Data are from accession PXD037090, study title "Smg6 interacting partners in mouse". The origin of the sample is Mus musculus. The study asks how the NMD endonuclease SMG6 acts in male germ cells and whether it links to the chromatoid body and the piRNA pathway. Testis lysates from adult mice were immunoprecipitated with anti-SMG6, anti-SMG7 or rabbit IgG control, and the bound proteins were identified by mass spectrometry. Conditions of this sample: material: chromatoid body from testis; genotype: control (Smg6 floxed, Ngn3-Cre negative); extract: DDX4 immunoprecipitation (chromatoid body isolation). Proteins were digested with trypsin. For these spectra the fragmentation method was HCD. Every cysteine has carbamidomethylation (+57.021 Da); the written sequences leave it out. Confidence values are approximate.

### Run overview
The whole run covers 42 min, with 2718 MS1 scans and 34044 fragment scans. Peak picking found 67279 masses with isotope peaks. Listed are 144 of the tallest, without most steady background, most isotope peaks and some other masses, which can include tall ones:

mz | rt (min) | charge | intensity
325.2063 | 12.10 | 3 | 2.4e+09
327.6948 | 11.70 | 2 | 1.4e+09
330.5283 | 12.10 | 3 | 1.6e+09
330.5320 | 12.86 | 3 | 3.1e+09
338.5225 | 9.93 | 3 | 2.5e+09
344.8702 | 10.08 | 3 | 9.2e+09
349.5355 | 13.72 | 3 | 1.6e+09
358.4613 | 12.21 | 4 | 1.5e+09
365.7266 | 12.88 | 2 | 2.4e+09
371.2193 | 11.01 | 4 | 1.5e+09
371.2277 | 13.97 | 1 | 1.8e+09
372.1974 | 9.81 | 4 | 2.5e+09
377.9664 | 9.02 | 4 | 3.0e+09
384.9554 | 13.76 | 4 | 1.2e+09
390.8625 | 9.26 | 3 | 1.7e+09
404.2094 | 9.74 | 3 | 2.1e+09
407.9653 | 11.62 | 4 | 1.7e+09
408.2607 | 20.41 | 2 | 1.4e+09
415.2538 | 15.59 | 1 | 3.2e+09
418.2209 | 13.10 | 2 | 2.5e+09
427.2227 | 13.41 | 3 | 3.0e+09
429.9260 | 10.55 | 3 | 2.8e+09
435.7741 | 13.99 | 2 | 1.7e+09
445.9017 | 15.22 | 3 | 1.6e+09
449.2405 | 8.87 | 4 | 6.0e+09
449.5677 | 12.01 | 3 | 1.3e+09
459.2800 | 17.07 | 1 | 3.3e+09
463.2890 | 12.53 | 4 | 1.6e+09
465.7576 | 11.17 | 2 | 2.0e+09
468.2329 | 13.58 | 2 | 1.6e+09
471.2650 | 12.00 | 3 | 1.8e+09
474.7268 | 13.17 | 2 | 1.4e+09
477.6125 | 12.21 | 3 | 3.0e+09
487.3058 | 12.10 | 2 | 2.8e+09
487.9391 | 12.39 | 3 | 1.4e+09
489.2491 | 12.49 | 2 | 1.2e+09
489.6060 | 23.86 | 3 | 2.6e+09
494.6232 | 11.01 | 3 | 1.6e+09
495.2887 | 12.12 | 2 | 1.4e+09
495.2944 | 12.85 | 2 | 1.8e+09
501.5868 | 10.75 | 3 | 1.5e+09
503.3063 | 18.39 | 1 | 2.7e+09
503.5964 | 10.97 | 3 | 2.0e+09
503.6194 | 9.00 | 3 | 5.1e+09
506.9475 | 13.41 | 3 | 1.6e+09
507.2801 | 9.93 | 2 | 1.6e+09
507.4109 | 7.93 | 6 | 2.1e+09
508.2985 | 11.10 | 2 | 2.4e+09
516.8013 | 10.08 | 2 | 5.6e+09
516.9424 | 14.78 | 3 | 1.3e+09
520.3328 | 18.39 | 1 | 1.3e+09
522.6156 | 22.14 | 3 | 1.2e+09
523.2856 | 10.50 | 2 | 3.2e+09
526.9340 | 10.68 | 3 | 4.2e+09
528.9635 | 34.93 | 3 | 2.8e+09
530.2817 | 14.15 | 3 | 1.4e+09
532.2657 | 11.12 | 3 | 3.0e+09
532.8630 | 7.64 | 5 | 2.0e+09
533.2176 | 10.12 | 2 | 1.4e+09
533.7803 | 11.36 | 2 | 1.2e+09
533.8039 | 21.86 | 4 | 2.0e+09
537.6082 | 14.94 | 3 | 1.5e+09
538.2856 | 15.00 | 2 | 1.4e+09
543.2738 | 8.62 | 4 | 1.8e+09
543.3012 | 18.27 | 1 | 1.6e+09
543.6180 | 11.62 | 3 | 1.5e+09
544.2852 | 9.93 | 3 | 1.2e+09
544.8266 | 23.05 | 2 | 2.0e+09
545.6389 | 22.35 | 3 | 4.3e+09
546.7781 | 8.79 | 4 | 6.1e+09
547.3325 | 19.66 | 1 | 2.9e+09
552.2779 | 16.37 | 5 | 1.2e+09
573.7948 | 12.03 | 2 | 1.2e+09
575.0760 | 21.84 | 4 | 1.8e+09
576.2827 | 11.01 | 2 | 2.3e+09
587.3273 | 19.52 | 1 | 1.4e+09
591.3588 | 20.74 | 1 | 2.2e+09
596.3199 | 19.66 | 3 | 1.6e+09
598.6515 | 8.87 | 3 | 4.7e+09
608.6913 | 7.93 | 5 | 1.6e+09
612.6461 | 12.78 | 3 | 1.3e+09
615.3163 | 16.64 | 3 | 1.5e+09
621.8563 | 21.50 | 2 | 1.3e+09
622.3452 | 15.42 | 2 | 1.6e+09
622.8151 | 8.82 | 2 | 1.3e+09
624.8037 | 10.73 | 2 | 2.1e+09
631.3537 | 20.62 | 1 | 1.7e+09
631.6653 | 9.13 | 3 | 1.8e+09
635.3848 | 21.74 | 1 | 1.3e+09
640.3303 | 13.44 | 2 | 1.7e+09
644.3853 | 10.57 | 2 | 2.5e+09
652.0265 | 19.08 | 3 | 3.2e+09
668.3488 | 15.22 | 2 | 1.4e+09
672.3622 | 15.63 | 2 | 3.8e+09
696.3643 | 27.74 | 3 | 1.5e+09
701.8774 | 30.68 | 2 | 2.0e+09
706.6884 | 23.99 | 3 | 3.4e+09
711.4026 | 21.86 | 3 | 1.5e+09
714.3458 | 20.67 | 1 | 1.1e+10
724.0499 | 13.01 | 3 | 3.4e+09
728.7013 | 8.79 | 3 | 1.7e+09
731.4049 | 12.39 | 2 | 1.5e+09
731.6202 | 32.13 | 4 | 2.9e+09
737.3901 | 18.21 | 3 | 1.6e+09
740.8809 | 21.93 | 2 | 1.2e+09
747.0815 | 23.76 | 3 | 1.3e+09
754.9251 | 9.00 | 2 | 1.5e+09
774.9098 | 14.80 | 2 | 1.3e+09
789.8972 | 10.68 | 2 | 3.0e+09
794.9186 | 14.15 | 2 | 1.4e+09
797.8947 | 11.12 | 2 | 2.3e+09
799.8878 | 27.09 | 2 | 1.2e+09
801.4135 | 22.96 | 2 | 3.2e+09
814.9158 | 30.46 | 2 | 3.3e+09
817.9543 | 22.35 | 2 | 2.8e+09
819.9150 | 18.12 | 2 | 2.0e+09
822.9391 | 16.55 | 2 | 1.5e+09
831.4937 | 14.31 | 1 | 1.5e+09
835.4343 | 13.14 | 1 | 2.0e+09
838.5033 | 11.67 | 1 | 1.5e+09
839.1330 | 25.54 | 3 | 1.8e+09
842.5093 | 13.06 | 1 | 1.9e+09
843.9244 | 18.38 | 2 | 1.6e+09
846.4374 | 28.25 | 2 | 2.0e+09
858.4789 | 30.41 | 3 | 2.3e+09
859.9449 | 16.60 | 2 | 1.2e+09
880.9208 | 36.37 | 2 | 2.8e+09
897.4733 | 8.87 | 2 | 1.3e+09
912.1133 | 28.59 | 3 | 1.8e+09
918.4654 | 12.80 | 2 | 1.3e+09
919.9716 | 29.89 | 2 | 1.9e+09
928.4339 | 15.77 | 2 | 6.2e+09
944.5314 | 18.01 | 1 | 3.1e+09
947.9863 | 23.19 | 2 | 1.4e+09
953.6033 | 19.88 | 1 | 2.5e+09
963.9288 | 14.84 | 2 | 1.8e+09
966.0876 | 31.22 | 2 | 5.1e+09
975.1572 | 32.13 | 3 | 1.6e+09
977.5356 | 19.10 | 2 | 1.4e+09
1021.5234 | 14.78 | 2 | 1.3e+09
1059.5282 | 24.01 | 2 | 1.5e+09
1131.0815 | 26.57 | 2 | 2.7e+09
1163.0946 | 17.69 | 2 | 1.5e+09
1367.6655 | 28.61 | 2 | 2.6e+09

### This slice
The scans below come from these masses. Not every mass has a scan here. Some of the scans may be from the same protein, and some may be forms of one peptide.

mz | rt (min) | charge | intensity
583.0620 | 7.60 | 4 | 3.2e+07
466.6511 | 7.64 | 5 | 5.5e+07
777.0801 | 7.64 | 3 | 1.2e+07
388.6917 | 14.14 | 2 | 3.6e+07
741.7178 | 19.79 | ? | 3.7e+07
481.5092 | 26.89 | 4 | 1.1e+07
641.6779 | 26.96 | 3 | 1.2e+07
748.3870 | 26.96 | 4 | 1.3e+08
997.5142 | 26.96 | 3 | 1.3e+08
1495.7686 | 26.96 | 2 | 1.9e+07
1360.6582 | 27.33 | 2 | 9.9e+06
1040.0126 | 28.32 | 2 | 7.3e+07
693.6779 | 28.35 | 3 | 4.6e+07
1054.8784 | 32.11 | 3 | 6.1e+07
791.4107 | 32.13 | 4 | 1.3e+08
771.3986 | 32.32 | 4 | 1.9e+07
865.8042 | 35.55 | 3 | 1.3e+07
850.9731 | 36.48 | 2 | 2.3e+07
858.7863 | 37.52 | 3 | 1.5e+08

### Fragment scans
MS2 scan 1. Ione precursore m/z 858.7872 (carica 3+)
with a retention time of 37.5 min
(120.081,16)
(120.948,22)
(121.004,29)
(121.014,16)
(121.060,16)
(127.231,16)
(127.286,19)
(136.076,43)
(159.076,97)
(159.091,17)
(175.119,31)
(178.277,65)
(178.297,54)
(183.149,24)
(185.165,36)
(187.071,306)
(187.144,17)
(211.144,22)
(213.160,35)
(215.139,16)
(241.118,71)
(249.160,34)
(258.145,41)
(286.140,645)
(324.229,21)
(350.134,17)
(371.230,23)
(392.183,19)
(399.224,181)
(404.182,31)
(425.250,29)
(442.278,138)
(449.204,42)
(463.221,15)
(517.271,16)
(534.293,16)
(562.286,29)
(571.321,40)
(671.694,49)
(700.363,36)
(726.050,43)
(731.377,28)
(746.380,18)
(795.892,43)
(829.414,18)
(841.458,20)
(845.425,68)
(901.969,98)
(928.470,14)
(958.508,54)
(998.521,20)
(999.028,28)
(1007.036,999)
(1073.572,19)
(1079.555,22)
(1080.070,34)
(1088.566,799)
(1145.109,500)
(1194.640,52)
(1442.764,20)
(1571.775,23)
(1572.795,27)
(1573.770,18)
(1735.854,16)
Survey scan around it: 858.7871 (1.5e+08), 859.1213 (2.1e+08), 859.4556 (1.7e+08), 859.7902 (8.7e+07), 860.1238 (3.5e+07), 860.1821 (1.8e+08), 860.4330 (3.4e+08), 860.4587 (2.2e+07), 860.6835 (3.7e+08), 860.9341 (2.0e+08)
Candidate: DAVIYPILVEFTREVEEEPGLR [firm, 99%]
From: Hypoxia up-regulated protein 1 (Hyou1, Q9JKR6)
Labelled peaks: {"120.081": "immonium F", "136.076": "immonium Y", "159.076": "a2", "175.119": "y1", "183.149": "internal PI-CO", "185.165": "internal VI-CO", "187.071": "b2", "211.144": "internal PI", "213.160": "internal VI", "258.145": "a3", "286.140": "b3", "324.229": "internal PIL", "371.230": "a4", "399.224": "b4", "425.250": "y4-NH3", "442.278": "y4", "534.293": "a5", "562.286": "b5", "571.321": "y5", "700.363": "y6", "731.377": "y12(2+)", "795.892": "y13(2+)", "845.425": "y14(2+)", "901.969": "y15(2+)", "928.470": "y8", "958.508": "y16(2+)", "998.521": "y17-NH3(2+)", "999.028": "y17-NH3(2+) 13C", "1007.036": "y17(2+)", "1079.555": "y18-H2O(2+)", "1088.566": "y18(2+)", "1145.109": "y19(2+)", "1194.640": "y20(2+)"}

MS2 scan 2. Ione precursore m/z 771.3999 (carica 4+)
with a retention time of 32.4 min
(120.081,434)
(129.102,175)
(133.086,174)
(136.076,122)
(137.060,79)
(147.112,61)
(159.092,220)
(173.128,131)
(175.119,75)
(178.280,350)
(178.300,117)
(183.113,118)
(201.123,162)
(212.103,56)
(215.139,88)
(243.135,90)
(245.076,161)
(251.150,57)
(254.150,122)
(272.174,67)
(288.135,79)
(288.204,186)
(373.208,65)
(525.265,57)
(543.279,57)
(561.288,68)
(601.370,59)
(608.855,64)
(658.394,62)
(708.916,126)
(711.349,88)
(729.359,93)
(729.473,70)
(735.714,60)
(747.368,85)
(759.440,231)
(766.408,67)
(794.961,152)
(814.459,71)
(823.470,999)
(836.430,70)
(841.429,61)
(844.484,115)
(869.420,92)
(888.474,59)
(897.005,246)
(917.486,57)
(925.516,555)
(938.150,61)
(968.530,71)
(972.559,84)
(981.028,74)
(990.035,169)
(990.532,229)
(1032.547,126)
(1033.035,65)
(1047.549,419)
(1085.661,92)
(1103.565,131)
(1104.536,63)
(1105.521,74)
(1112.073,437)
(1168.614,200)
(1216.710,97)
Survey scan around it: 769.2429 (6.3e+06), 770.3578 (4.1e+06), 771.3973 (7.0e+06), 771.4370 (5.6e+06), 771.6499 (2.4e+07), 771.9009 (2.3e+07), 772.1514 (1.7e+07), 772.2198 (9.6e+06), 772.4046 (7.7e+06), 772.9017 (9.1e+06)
Candidate: LSATSTWLEDEGFGATTVMLKDKLAELR [firm, 99%]
From: Hypoxia up-regulated protein 1 (Hyou1, Q9JKR6)
Labelled peaks: {"120.081": "immonium F", "159.092": "immonium W", "173.128": "a2", "175.119": "y1", "183.113": "b2-H2O", "201.123": "b2", "215.139": "internal LE-CO", "243.135": "internal LE", "245.076": "internal ED", "254.150": "b3-H2O", "288.135": "internal TW", "288.204": "y2", "373.208": "b4", "543.279": "b6-H2O", "561.288": "b6", "601.370": "y5", "608.855": "y10(2+)", "658.394": "y11(2+)", "708.916": "y12(2+)", "729.359": "b7-H2O", "747.368": "b7", "759.440": "y13(2+)", "794.961": "y14(2+)", "814.459": "y15-H2O(2+)", "823.470": "y15(2+)", "841.429": "y22(3+)", "844.484": "y7", "897.005": "y16(2+)", "925.516": "y17(2+)", "981.028": "y18-H2O(2+)", "990.035": "y18(2+)", "990.532": "y18(2+) 13C", "1047.549": "y19(2+)", "1085.661": "y9", "1103.565": "y20-NH3(2+)", "1112.073": "y20(2+)", "1168.614": "y21(2+)", "1216.710": "y10"}

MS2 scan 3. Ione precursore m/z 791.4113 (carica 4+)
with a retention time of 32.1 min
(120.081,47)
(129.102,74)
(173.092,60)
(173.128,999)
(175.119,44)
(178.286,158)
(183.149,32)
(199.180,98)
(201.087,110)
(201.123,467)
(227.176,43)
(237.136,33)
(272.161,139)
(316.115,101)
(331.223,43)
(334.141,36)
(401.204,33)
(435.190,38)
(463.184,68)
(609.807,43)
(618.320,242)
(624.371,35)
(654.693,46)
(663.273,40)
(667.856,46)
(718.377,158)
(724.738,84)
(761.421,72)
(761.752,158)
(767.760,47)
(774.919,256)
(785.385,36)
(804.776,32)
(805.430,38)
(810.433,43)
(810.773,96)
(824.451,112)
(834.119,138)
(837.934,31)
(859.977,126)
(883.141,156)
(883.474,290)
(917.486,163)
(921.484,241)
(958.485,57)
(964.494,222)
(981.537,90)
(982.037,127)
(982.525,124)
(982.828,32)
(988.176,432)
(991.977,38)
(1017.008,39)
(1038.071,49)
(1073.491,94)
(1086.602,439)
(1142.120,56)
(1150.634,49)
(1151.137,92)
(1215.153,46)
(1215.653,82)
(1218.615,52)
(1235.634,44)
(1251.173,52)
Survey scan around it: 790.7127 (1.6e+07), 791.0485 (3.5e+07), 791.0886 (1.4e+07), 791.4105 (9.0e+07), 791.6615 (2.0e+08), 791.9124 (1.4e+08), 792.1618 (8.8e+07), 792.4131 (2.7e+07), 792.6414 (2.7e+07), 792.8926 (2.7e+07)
Candidate: SLAEDFAEQPIKDAVITVPAFFNQAERR [firm, 99%]
From: Hypoxia up-regulated protein 1 (Hyou1, Q9JKR6)
Labelled peaks: {"120.081": "immonium F", "173.092": "internal AE-CO", "173.128": "a2", "175.119": "y1", "201.087": "internal AE", "201.123": "b2", "272.161": "b3", "316.115": "internal AED", "331.223": "y2", "334.141": "internal DFA", "401.204": "b4", "463.184": "internal AEDF", "609.807": "y10-NH3(2+)", "618.320": "y10(2+)", "624.371": "internal PIKDAV", "654.693": "y17(3+)", "667.856": "y11(2+)", "718.377": "y12(2+)", "724.738": "y19(3+)", "774.919": "y13(2+)", "810.433": "y21(3+)", "810.773": "y21(3+) 13C", "824.451": "y14(2+)", "834.119": "y22(3+)", "859.977": "y15(2+)", "883.141": "y23(3+)", "883.474": "y23(3+) 13C", "917.486": "y16(2+)", "921.484": "y24(3+)", "981.537": "y17(2+)", "982.037": "y17(2+) 13C", "988.176": "y26(3+)", "1038.071": "y18(2+)", "1086.602": "y19(2+)", "1142.120": "y20-NH3(2+)", "1150.634": "y20(2+)", "1151.137": "y20(2+) 13C", "1215.153": "y21(2+)", "1215.653": "y21(2+) 13C", "1218.615": "y10-NH3", "1235.634": "y10"}

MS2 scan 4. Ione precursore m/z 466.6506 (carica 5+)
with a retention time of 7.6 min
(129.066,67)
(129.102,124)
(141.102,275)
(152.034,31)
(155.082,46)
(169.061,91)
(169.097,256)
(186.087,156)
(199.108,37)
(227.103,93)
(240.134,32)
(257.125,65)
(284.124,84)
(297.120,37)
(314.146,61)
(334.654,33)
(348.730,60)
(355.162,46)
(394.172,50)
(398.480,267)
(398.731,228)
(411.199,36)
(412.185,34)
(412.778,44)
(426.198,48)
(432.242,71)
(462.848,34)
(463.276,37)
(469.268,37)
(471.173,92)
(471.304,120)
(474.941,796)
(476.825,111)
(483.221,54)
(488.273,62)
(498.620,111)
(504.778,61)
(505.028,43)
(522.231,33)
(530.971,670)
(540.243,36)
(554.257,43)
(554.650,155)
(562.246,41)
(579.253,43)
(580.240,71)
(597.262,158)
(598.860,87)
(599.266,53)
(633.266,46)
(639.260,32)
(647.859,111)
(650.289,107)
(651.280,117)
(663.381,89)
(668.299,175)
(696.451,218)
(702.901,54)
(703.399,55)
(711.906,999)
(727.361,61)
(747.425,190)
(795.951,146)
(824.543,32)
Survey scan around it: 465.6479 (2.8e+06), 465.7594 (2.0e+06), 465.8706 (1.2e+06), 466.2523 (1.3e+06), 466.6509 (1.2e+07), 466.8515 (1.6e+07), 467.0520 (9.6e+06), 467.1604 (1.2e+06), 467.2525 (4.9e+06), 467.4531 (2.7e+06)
Candidate: GQAGPEGAAPAPEEDKKPKPARK [firm, 99%]
From: Hypoxia up-regulated protein 1 (Hyou1, Q9JKR6)
Labelled peaks: {"129.066": "internal AG", "129.102": "y1-H2O", "141.102": "internal AP-CO", "155.082": "internal GP", "169.061": "b2-NH3", "169.097": "internal AP", "186.087": "b2", "199.108": "internal PE-CO", "227.103": "internal PE", "240.134": "internal AAP", "257.125": "b3", "284.124": "internal GPE", "297.120": "b4-NH3", "314.146": "b4", "348.730": "y6(2+)", "355.162": "internal AGPE", "394.172": "b5-NH3", "411.199": "b5", "412.778": "y7(2+)", "426.198": "internal PEGAA", "471.173": "internal PEED", "471.304": "y4", "474.941": "y12(3+)", "476.825": "y8(2+)", "498.620": "y13(3+)", "522.231": "b6-H2O", "530.971": "y14(3+)", "540.243": "b6", "554.650": "y15(3+)", "579.253": "b7-H2O", "580.240": "b7-NH3", "597.262": "b7", "598.860": "y10(2+)", "599.266": "internal PEEDK", "639.260": "internal PAPEED", "650.289": "b8-H2O", "651.280": "b8-NH3", "663.381": "y11(2+)", "668.299": "b8", "696.451": "y6", "702.901": "y12-H2O(2+)", "703.399": "y12-NH3(2+)", "711.906": "y12(2+)", "727.361": "internal PEEDKK", "747.425": "y13(2+)", "795.951": "y14(2+)", "824.543": "y7"}

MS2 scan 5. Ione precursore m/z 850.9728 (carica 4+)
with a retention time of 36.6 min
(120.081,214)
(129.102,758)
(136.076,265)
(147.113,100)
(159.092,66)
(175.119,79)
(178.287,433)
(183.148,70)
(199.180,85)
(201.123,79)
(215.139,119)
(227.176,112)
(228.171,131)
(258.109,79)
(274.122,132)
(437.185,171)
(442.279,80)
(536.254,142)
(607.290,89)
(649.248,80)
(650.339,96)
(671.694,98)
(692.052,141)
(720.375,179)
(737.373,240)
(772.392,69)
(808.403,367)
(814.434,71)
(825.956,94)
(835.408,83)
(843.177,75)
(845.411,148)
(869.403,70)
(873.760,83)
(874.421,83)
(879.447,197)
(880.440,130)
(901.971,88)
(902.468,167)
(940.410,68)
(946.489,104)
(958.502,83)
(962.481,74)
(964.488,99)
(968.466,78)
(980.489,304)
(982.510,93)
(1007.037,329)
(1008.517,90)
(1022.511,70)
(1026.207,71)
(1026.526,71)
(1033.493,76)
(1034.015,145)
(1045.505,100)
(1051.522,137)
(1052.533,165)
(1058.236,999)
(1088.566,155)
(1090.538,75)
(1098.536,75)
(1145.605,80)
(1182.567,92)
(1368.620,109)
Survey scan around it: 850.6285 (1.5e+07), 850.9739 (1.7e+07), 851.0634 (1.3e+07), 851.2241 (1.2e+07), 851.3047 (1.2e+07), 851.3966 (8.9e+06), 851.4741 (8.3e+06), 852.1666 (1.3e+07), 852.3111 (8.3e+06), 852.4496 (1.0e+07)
Candidate: VKPFVVRDAVIYPILVEFTREVEEEPGLR with an M+1 precursor [good, 90%]
From: Hypoxia up-regulated protein 1 (Hyou1, Q9JKR6)
Labelled peaks: {"120.081": "immonium F", "136.076": "immonium Y", "175.119": "y1", "228.171": "b2", "442.279": "y4", "671.694": "y17(3+)", "825.956": "y28(4+)", "845.411": "y14(2+)", "901.971": "y15(2+)", "902.468": "y15(2+) 13C", "958.502": "y16(2+)", "1007.037": "y17(2+)", "1058.236": "y27(3+)", "1088.566": "y18(2+)"}

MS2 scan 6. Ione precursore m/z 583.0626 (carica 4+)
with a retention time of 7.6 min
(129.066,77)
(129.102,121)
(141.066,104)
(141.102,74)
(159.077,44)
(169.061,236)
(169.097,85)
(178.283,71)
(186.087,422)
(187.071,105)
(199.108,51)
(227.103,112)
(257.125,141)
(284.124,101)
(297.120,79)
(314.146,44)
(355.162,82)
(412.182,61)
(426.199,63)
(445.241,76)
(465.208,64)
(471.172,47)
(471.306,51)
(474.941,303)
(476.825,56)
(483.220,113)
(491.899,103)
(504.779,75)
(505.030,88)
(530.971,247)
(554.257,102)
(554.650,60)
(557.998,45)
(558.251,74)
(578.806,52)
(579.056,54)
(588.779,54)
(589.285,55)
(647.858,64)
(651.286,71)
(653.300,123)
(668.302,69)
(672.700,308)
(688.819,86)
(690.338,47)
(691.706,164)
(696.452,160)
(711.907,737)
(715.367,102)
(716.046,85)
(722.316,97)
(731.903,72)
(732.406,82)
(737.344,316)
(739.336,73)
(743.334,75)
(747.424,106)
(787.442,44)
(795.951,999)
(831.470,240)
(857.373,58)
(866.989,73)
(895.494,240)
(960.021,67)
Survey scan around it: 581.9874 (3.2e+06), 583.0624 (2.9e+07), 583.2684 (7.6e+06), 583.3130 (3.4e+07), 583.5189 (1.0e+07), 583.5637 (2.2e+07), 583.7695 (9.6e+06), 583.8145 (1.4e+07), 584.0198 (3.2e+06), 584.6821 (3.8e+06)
The same neutral mass as scan 4, in a different charge state and at about the same time. Recurring here: scan 4's y6, y8(2+), y12(2+), y12(3+), y13(2+), y14(2+), y14(3+) and y15(3+).
Candidate: GQAGPEGAAPAPEEDKKPKPARK [firm, 99%]
From: Hypoxia up-regulated protein 1 (Hyou1, Q9JKR6)
Labelled peaks: {"129.066": "internal AG", "129.102": "y1-H2O", "141.102": "internal AP-CO", "169.061": "b2-NH3", "169.097": "internal AP", "186.087": "b2", "199.108": "internal PE-CO", "227.103": "internal PE", "257.125": "b3", "284.124": "internal GPE", "297.120": "b4-NH3", "314.146": "b4", "355.162": "internal AGPE", "426.199": "internal PEGAA", "471.172": "internal PEED", "471.306": "y4", "474.941": "y12(3+)", "476.825": "y8(2+)", "530.971": "y14(3+)", "554.650": "y15(3+)", "578.806": "precursor-NH3(4+)", "579.056": "precursor-NH3(4+) 13C", "668.302": "b8", "672.700": "y19(3+)", "691.706": "y20(3+)", "696.452": "y6", "711.907": "y12(2+)", "722.316": "b9-NH3", "739.336": "b9", "747.424": "y13(2+)", "787.442": "y14-NH3(2+)", "795.951": "y14(2+)", "831.470": "y15(2+)", "866.989": "y16(2+)", "895.494": "y17(2+)", "960.021": "y18(2+)"}
Likely also present: ADAGKDANNPAENGDAKTDQAQK (4+, m/z 583.02): b2 187.071, b6 558.251, y6 690.338, b8 743.334, b9 857.373

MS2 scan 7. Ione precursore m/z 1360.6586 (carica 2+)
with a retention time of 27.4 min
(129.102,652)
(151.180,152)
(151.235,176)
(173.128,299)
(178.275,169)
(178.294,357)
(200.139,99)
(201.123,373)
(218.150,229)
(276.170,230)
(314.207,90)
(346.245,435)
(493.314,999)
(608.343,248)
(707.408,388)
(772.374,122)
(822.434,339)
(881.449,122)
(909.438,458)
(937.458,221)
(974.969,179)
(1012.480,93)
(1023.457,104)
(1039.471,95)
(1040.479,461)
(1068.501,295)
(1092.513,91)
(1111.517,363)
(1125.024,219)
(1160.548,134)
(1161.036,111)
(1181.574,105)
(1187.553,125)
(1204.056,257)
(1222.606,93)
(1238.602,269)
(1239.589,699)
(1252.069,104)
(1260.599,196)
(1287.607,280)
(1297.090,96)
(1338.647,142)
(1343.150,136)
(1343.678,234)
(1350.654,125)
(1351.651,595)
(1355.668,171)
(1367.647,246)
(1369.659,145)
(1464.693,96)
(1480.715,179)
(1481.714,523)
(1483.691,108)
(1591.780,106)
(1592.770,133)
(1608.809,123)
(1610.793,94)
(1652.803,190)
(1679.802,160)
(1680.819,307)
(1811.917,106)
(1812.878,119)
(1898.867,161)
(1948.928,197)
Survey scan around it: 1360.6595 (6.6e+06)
Candidate: TVLSANADHMAQ(deam)IEGLMDDVDFKAK [tentative, 50%]; else TVLSANADHMAQIEGLMDDVDFKAK with an M+1 precursor [tentative, 40%]
From: Hypoxia up-regulated protein 1 (Hyou1, Q9JKR6)
Labelled peaks, assuming the first: {"129.102": "y1-H2O", "173.128": "a2", "200.139": "y2-H2O", "201.123": "b2", "218.150": "y2", "276.170": "internal FK", "314.207": "b3", "346.245": "y3", "493.314": "y4", "608.343": "y5", "707.408": "y6", "772.374": "b8", "822.434": "y7", "881.449": "a9", "909.438": "b9", "937.458": "y8", "974.969": "y17(2+)", "1023.457": "b10-NH3", "1040.479": "b10", "1068.501": "y9", "1111.517": "b11", "1125.024": "y20(2+)", "1160.548": "y21(2+)", "1181.574": "y10", "1204.056": "y22(2+)", "1238.602": "y11", "1252.069": "b23(2+)", "1260.599": "y23(2+)", "1287.607": "b24(2+)", "1351.651": "precursor-H2O(2+)", "1367.647": "y12", "1464.693": "b14-H2O", "1480.715": "y13", "1591.780": "y14-H2O", "1592.770": "y14-NH3", "1652.803": "b16", "1680.819": "y15", "1898.867": "b18", "1948.928": "y17"}

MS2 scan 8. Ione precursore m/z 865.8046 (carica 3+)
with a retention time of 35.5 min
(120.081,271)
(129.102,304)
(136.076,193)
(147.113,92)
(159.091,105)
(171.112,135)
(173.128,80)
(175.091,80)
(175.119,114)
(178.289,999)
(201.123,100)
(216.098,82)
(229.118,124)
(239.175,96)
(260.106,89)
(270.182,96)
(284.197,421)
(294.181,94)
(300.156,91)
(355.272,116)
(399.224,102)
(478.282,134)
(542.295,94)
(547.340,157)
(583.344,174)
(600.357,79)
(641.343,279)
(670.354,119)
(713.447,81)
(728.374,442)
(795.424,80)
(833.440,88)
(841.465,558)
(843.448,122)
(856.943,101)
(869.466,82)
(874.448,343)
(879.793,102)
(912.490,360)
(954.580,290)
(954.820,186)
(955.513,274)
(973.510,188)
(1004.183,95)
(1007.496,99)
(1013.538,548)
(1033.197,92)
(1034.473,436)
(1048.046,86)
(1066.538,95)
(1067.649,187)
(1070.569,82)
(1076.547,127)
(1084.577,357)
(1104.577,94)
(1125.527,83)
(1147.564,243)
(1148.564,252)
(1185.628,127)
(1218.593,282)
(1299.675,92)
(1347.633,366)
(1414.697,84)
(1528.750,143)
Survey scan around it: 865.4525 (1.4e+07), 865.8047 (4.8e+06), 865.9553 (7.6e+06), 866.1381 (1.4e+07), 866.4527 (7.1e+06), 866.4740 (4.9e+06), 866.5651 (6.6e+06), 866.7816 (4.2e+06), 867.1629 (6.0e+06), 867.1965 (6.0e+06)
Candidate: MAGLKVLQLINDNTATALSYGVFR [firm, 99%]
From: Hypoxia up-regulated protein 1 (Hyou1, Q9JKR6)
Labelled peaks: {"120.081": "immonium F", "136.076": "immonium Y", "175.091": "a2", "175.119": "y1", "260.106": "b3", "478.282": "y4", "600.357": "b6", "641.343": "y5", "713.447": "b7", "728.374": "y6", "833.440": "b16-H2O(2+)", "841.465": "y7", "869.466": "b17-NH3(2+)", "912.490": "y8", "954.580": "b9", "1013.538": "y9", "1048.046": "y19(2+)", "1067.649": "b10", "1084.577": "y10", "1185.628": "y11", "1299.675": "y12", "1414.697": "y13", "1528.750": "y14"}
Likely also present: IGLVEALCGFQFTFK (2+, m/z 865.45): y1 147.113, b2 171.112, b3 284.197, y2 294.181, y4 542.295, b6 583.344, y5 670.354, y7 874.448, y8 1034.473, y9 1147.564, y10 1218.593, y11 1347.633

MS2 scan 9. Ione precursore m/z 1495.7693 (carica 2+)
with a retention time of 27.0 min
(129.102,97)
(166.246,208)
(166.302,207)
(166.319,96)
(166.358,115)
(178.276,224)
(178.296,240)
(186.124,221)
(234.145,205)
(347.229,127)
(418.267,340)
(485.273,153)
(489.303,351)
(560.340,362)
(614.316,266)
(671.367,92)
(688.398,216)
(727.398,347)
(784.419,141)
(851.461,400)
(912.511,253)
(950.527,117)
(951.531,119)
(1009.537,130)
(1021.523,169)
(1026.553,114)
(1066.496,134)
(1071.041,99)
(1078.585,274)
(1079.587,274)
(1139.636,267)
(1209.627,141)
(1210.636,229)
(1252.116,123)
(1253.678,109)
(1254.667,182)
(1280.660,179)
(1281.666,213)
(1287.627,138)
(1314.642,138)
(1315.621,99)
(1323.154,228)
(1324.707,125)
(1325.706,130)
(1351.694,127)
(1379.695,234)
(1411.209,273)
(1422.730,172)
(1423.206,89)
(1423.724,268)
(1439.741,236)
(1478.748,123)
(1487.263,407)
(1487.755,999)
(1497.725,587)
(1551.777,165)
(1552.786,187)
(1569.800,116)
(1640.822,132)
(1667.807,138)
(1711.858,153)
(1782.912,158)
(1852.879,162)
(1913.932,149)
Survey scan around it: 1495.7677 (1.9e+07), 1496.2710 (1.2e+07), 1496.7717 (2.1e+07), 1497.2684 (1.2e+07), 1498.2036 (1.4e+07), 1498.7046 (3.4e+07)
Candidate: AVGKEELGKNINADEAAAMGAVYQAAALSK [firm, 99%]
From: Hypoxia up-regulated protein 1 (Hyou1, Q9JKR6)
Labelled peaks: {"129.102": "y1-H2O", "186.124": "internal GK", "234.145": "y2", "347.229": "y3", "418.267": "y4", "485.273": "b5", "489.303": "y5", "560.340": "y6", "614.316": "b6", "671.367": "y7-NH3", "688.398": "y7", "727.398": "b7", "784.419": "b8", "851.461": "y8", "912.511": "b9", "950.527": "y9", "951.531": "y9 13C", "1009.537": "b10-NH3", "1026.553": "b10", "1078.585": "y11", "1079.587": "y11 13C", "1139.636": "b11", "1209.627": "y12", "1253.678": "b12", "1280.660": "y13", "1281.666": "y13 13C", "1324.707": "b13", "1325.706": "b13 13C", "1351.694": "y14", "1422.730": "y15", "1423.724": "y15 13C", "1439.741": "b14", "1487.263": "precursor-NH3(2+)", "1487.755": "precursor-NH3(2+) 13C", "1551.777": "y16", "1552.786": "y16 13C"}

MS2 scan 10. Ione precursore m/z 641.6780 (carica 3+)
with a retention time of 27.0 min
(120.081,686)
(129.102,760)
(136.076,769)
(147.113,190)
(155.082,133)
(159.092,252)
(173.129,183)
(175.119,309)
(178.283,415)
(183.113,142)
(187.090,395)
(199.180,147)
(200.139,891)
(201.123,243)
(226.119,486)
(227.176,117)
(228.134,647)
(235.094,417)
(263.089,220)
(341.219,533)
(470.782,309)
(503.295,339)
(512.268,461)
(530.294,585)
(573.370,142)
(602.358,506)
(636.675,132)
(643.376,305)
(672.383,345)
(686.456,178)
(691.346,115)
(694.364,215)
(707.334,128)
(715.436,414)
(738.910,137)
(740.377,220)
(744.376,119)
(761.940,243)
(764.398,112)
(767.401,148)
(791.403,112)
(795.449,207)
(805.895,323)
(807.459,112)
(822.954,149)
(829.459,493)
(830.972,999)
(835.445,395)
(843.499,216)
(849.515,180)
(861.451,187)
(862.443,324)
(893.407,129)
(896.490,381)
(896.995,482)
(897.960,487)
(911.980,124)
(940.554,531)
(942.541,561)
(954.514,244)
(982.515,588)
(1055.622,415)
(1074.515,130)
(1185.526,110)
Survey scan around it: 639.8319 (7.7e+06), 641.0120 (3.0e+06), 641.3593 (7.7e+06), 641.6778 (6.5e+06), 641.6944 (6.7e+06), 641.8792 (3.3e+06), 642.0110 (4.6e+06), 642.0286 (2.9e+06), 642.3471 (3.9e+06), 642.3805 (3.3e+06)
Candidate: MMALDREVQYLLNKAK [firm, 99%]
From: Hypoxia up-regulated protein 1 (Hyou1, Q9JKR6)
Labelled peaks: {"129.102": "y1-H2O", "136.076": "immonium Y", "147.113": "y1", "200.139": "y2-H2O", "201.123": "y2-NH3", "235.094": "a2", "263.089": "b2", "341.219": "internal LLN", "573.370": "y5", "686.456": "y6", "738.910": "y12(2+)", "795.449": "y13(2+)", "830.972": "y14(2+)", "849.515": "y7", "896.490": "y15(2+)", "896.995": "y15(2+) 13C", "1074.515": "b9"}
Likely also present: FRPSIAYFPQIVSVAAR (3+, m/z 641.36): y1 175.119, y5 503.295, y6 602.358, b6 672.383, b7 835.445, y8 843.499, y9 940.554, b8 982.515

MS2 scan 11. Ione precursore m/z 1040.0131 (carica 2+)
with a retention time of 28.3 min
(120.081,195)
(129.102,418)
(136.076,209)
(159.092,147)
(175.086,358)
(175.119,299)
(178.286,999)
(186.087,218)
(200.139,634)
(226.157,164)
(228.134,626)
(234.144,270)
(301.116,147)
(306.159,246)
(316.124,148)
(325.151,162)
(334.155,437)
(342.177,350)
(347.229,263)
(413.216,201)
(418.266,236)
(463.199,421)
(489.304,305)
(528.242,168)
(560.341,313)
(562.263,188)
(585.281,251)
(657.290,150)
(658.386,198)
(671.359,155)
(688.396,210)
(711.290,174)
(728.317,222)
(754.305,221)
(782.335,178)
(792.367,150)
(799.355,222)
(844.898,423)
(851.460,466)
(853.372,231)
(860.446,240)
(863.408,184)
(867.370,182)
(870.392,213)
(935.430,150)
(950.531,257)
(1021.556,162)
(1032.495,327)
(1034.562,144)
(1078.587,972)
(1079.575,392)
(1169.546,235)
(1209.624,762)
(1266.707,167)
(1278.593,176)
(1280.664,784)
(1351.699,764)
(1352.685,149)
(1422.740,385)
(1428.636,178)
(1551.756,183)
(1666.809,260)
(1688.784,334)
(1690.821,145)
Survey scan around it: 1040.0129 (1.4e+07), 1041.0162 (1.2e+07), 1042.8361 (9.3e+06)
Relative to scan 9, this peptide measures about 911.51 Da lighter. The peaks in common include that scan's y7, y8, y9, y11, y12, y13, y14 and y15. Shifted by that mass: scan 9's b14 to 528.242 (b5 here).
Candidate: NINADEAAAMGAVYQAAALSK [firm, 99%]
From: Hypoxia up-regulated protein 1 (Hyou1, Q9JKR6)
Labelled peaks: {"129.102": "y1-H2O", "136.076": "immonium Y", "186.087": "internal NA", "200.139": "a2", "228.134": "b2", "234.144": "y2", "301.116": "internal NAD", "325.151": "b3-NH3", "342.177": "b3", "347.229": "y3", "413.216": "b4", "418.266": "y4", "489.304": "y5", "528.242": "b5", "560.341": "y6", "657.290": "b6", "688.396": "y7", "711.290": "b7-NH3", "728.317": "b7", "782.335": "b8-NH3", "799.355": "b8", "851.460": "y8", "853.372": "b9-NH3", "870.392": "b9", "950.531": "y9", "1021.556": "y10", "1078.587": "y11", "1209.624": "y12", "1280.664": "y13", "1351.699": "y14", "1422.740": "y15", "1666.809": "y17"}

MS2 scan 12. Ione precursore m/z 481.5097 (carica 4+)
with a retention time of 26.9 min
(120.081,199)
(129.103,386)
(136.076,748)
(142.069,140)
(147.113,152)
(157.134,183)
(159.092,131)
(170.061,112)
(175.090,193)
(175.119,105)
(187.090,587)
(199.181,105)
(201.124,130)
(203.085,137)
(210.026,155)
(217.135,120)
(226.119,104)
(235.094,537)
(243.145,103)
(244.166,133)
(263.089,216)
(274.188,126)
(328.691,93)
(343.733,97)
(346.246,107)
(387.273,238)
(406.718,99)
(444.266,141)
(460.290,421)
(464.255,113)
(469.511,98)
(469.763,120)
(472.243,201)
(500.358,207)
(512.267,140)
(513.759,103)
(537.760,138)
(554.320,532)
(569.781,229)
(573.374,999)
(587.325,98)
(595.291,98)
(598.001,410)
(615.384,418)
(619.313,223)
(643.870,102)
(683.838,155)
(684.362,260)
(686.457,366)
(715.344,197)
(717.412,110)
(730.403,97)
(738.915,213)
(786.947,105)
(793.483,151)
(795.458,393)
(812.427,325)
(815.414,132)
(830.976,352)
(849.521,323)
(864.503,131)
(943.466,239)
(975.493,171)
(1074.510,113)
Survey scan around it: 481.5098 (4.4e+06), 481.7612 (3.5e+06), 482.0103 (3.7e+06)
Same neutral mass as scan 10, in a different charge state and at about the same time. Recurring here: that scan's b9, y1, y5, y6, y7, y12(2+), y13(2+) and y14(2+).
Candidate: MMALDREVQYLLNKAK [firm, 99%]
From: Hypoxia up-regulated protein 1 (Hyou1, Q9JKR6)
Labelled peaks: {"129.103": "y1-H2O", "136.076": "immonium Y", "147.113": "y1", "175.090": "internal MA-CO", "201.124": "y2-NH3", "203.085": "internal MA", "235.094": "a2", "243.145": "internal NK", "263.089": "b2", "343.733": "y6(2+)", "346.246": "y3", "460.290": "y4", "537.760": "b9(2+)", "554.320": "y14(3+)", "573.374": "y5", "598.001": "y15(3+)", "686.457": "y6", "730.403": "y12-NH3(2+)", "738.915": "y12(2+)", "786.947": "y13-NH3(2+)", "795.458": "y13(2+)", "830.976": "y14(2+)", "849.521": "y7", "1074.510": "b9"}

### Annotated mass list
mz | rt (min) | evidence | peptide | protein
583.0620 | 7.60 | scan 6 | GQAGPEGAAPAPEEDKKPKPARK | Hyou1
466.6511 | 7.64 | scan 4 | GQAGPEGAAPAPEEDKKPKPARK | Hyou1
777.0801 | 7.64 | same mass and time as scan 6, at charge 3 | GQAGPEGAAPAPEEDKKPKPARK | Hyou1
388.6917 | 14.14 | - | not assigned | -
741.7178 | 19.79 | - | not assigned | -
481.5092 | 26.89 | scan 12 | MMALDREVQYLLNKAK | Hyou1
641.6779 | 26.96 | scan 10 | MMALDREVQYLLNKAK | Hyou1
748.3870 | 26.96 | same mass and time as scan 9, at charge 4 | AVGKEELGKNINADEAAAMGAVYQAAALSK | Hyou1
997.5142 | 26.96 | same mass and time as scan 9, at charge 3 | AVGKEELGKNINADEAAAMGAVYQAAALSK | Hyou1
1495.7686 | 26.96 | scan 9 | AVGKEELGKNINADEAAAMGAVYQAAALSK | Hyou1
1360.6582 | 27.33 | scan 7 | TVLSANADHMAQ(deam)IEGLMDDVDFKAK (uncertain) | Hyou1
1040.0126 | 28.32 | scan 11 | NINADEAAAMGAVYQAAALSK | Hyou1
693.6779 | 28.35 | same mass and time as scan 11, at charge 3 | NINADEAAAMGAVYQAAALSK | Hyou1
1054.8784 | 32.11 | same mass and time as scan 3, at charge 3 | SLAEDFAEQPIKDAVITVPAFFNQAERR | Hyou1
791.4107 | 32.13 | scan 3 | SLAEDFAEQPIKDAVITVPAFFNQAERR | Hyou1
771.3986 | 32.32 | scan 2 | LSATSTWLEDEGFGATTVMLKDKLAELR | Hyou1
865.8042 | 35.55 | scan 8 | MAGLKVLQLINDNTATALSYGVFR | Hyou1
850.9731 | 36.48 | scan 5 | VKPFVVRDAVIYPILVEFTREVEEEPGLR with an M+1 precursor | Hyou1
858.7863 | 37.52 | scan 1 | DAVIYPILVEFTREVEEEPGLR | Hyou1

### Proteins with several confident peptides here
- Scans 1, 2, 3, 4, 5, 6, 7, 8, 9, 10, 11 and 12: 10 peptides of Hypoxia up-regulated protein 1 (Hyou1, Q9JKR6). These scans cover residues 159-186, 194-217, 318-342, 399-428, 432-460, 670-692, 775-802 and 895-910 of its 999 residues.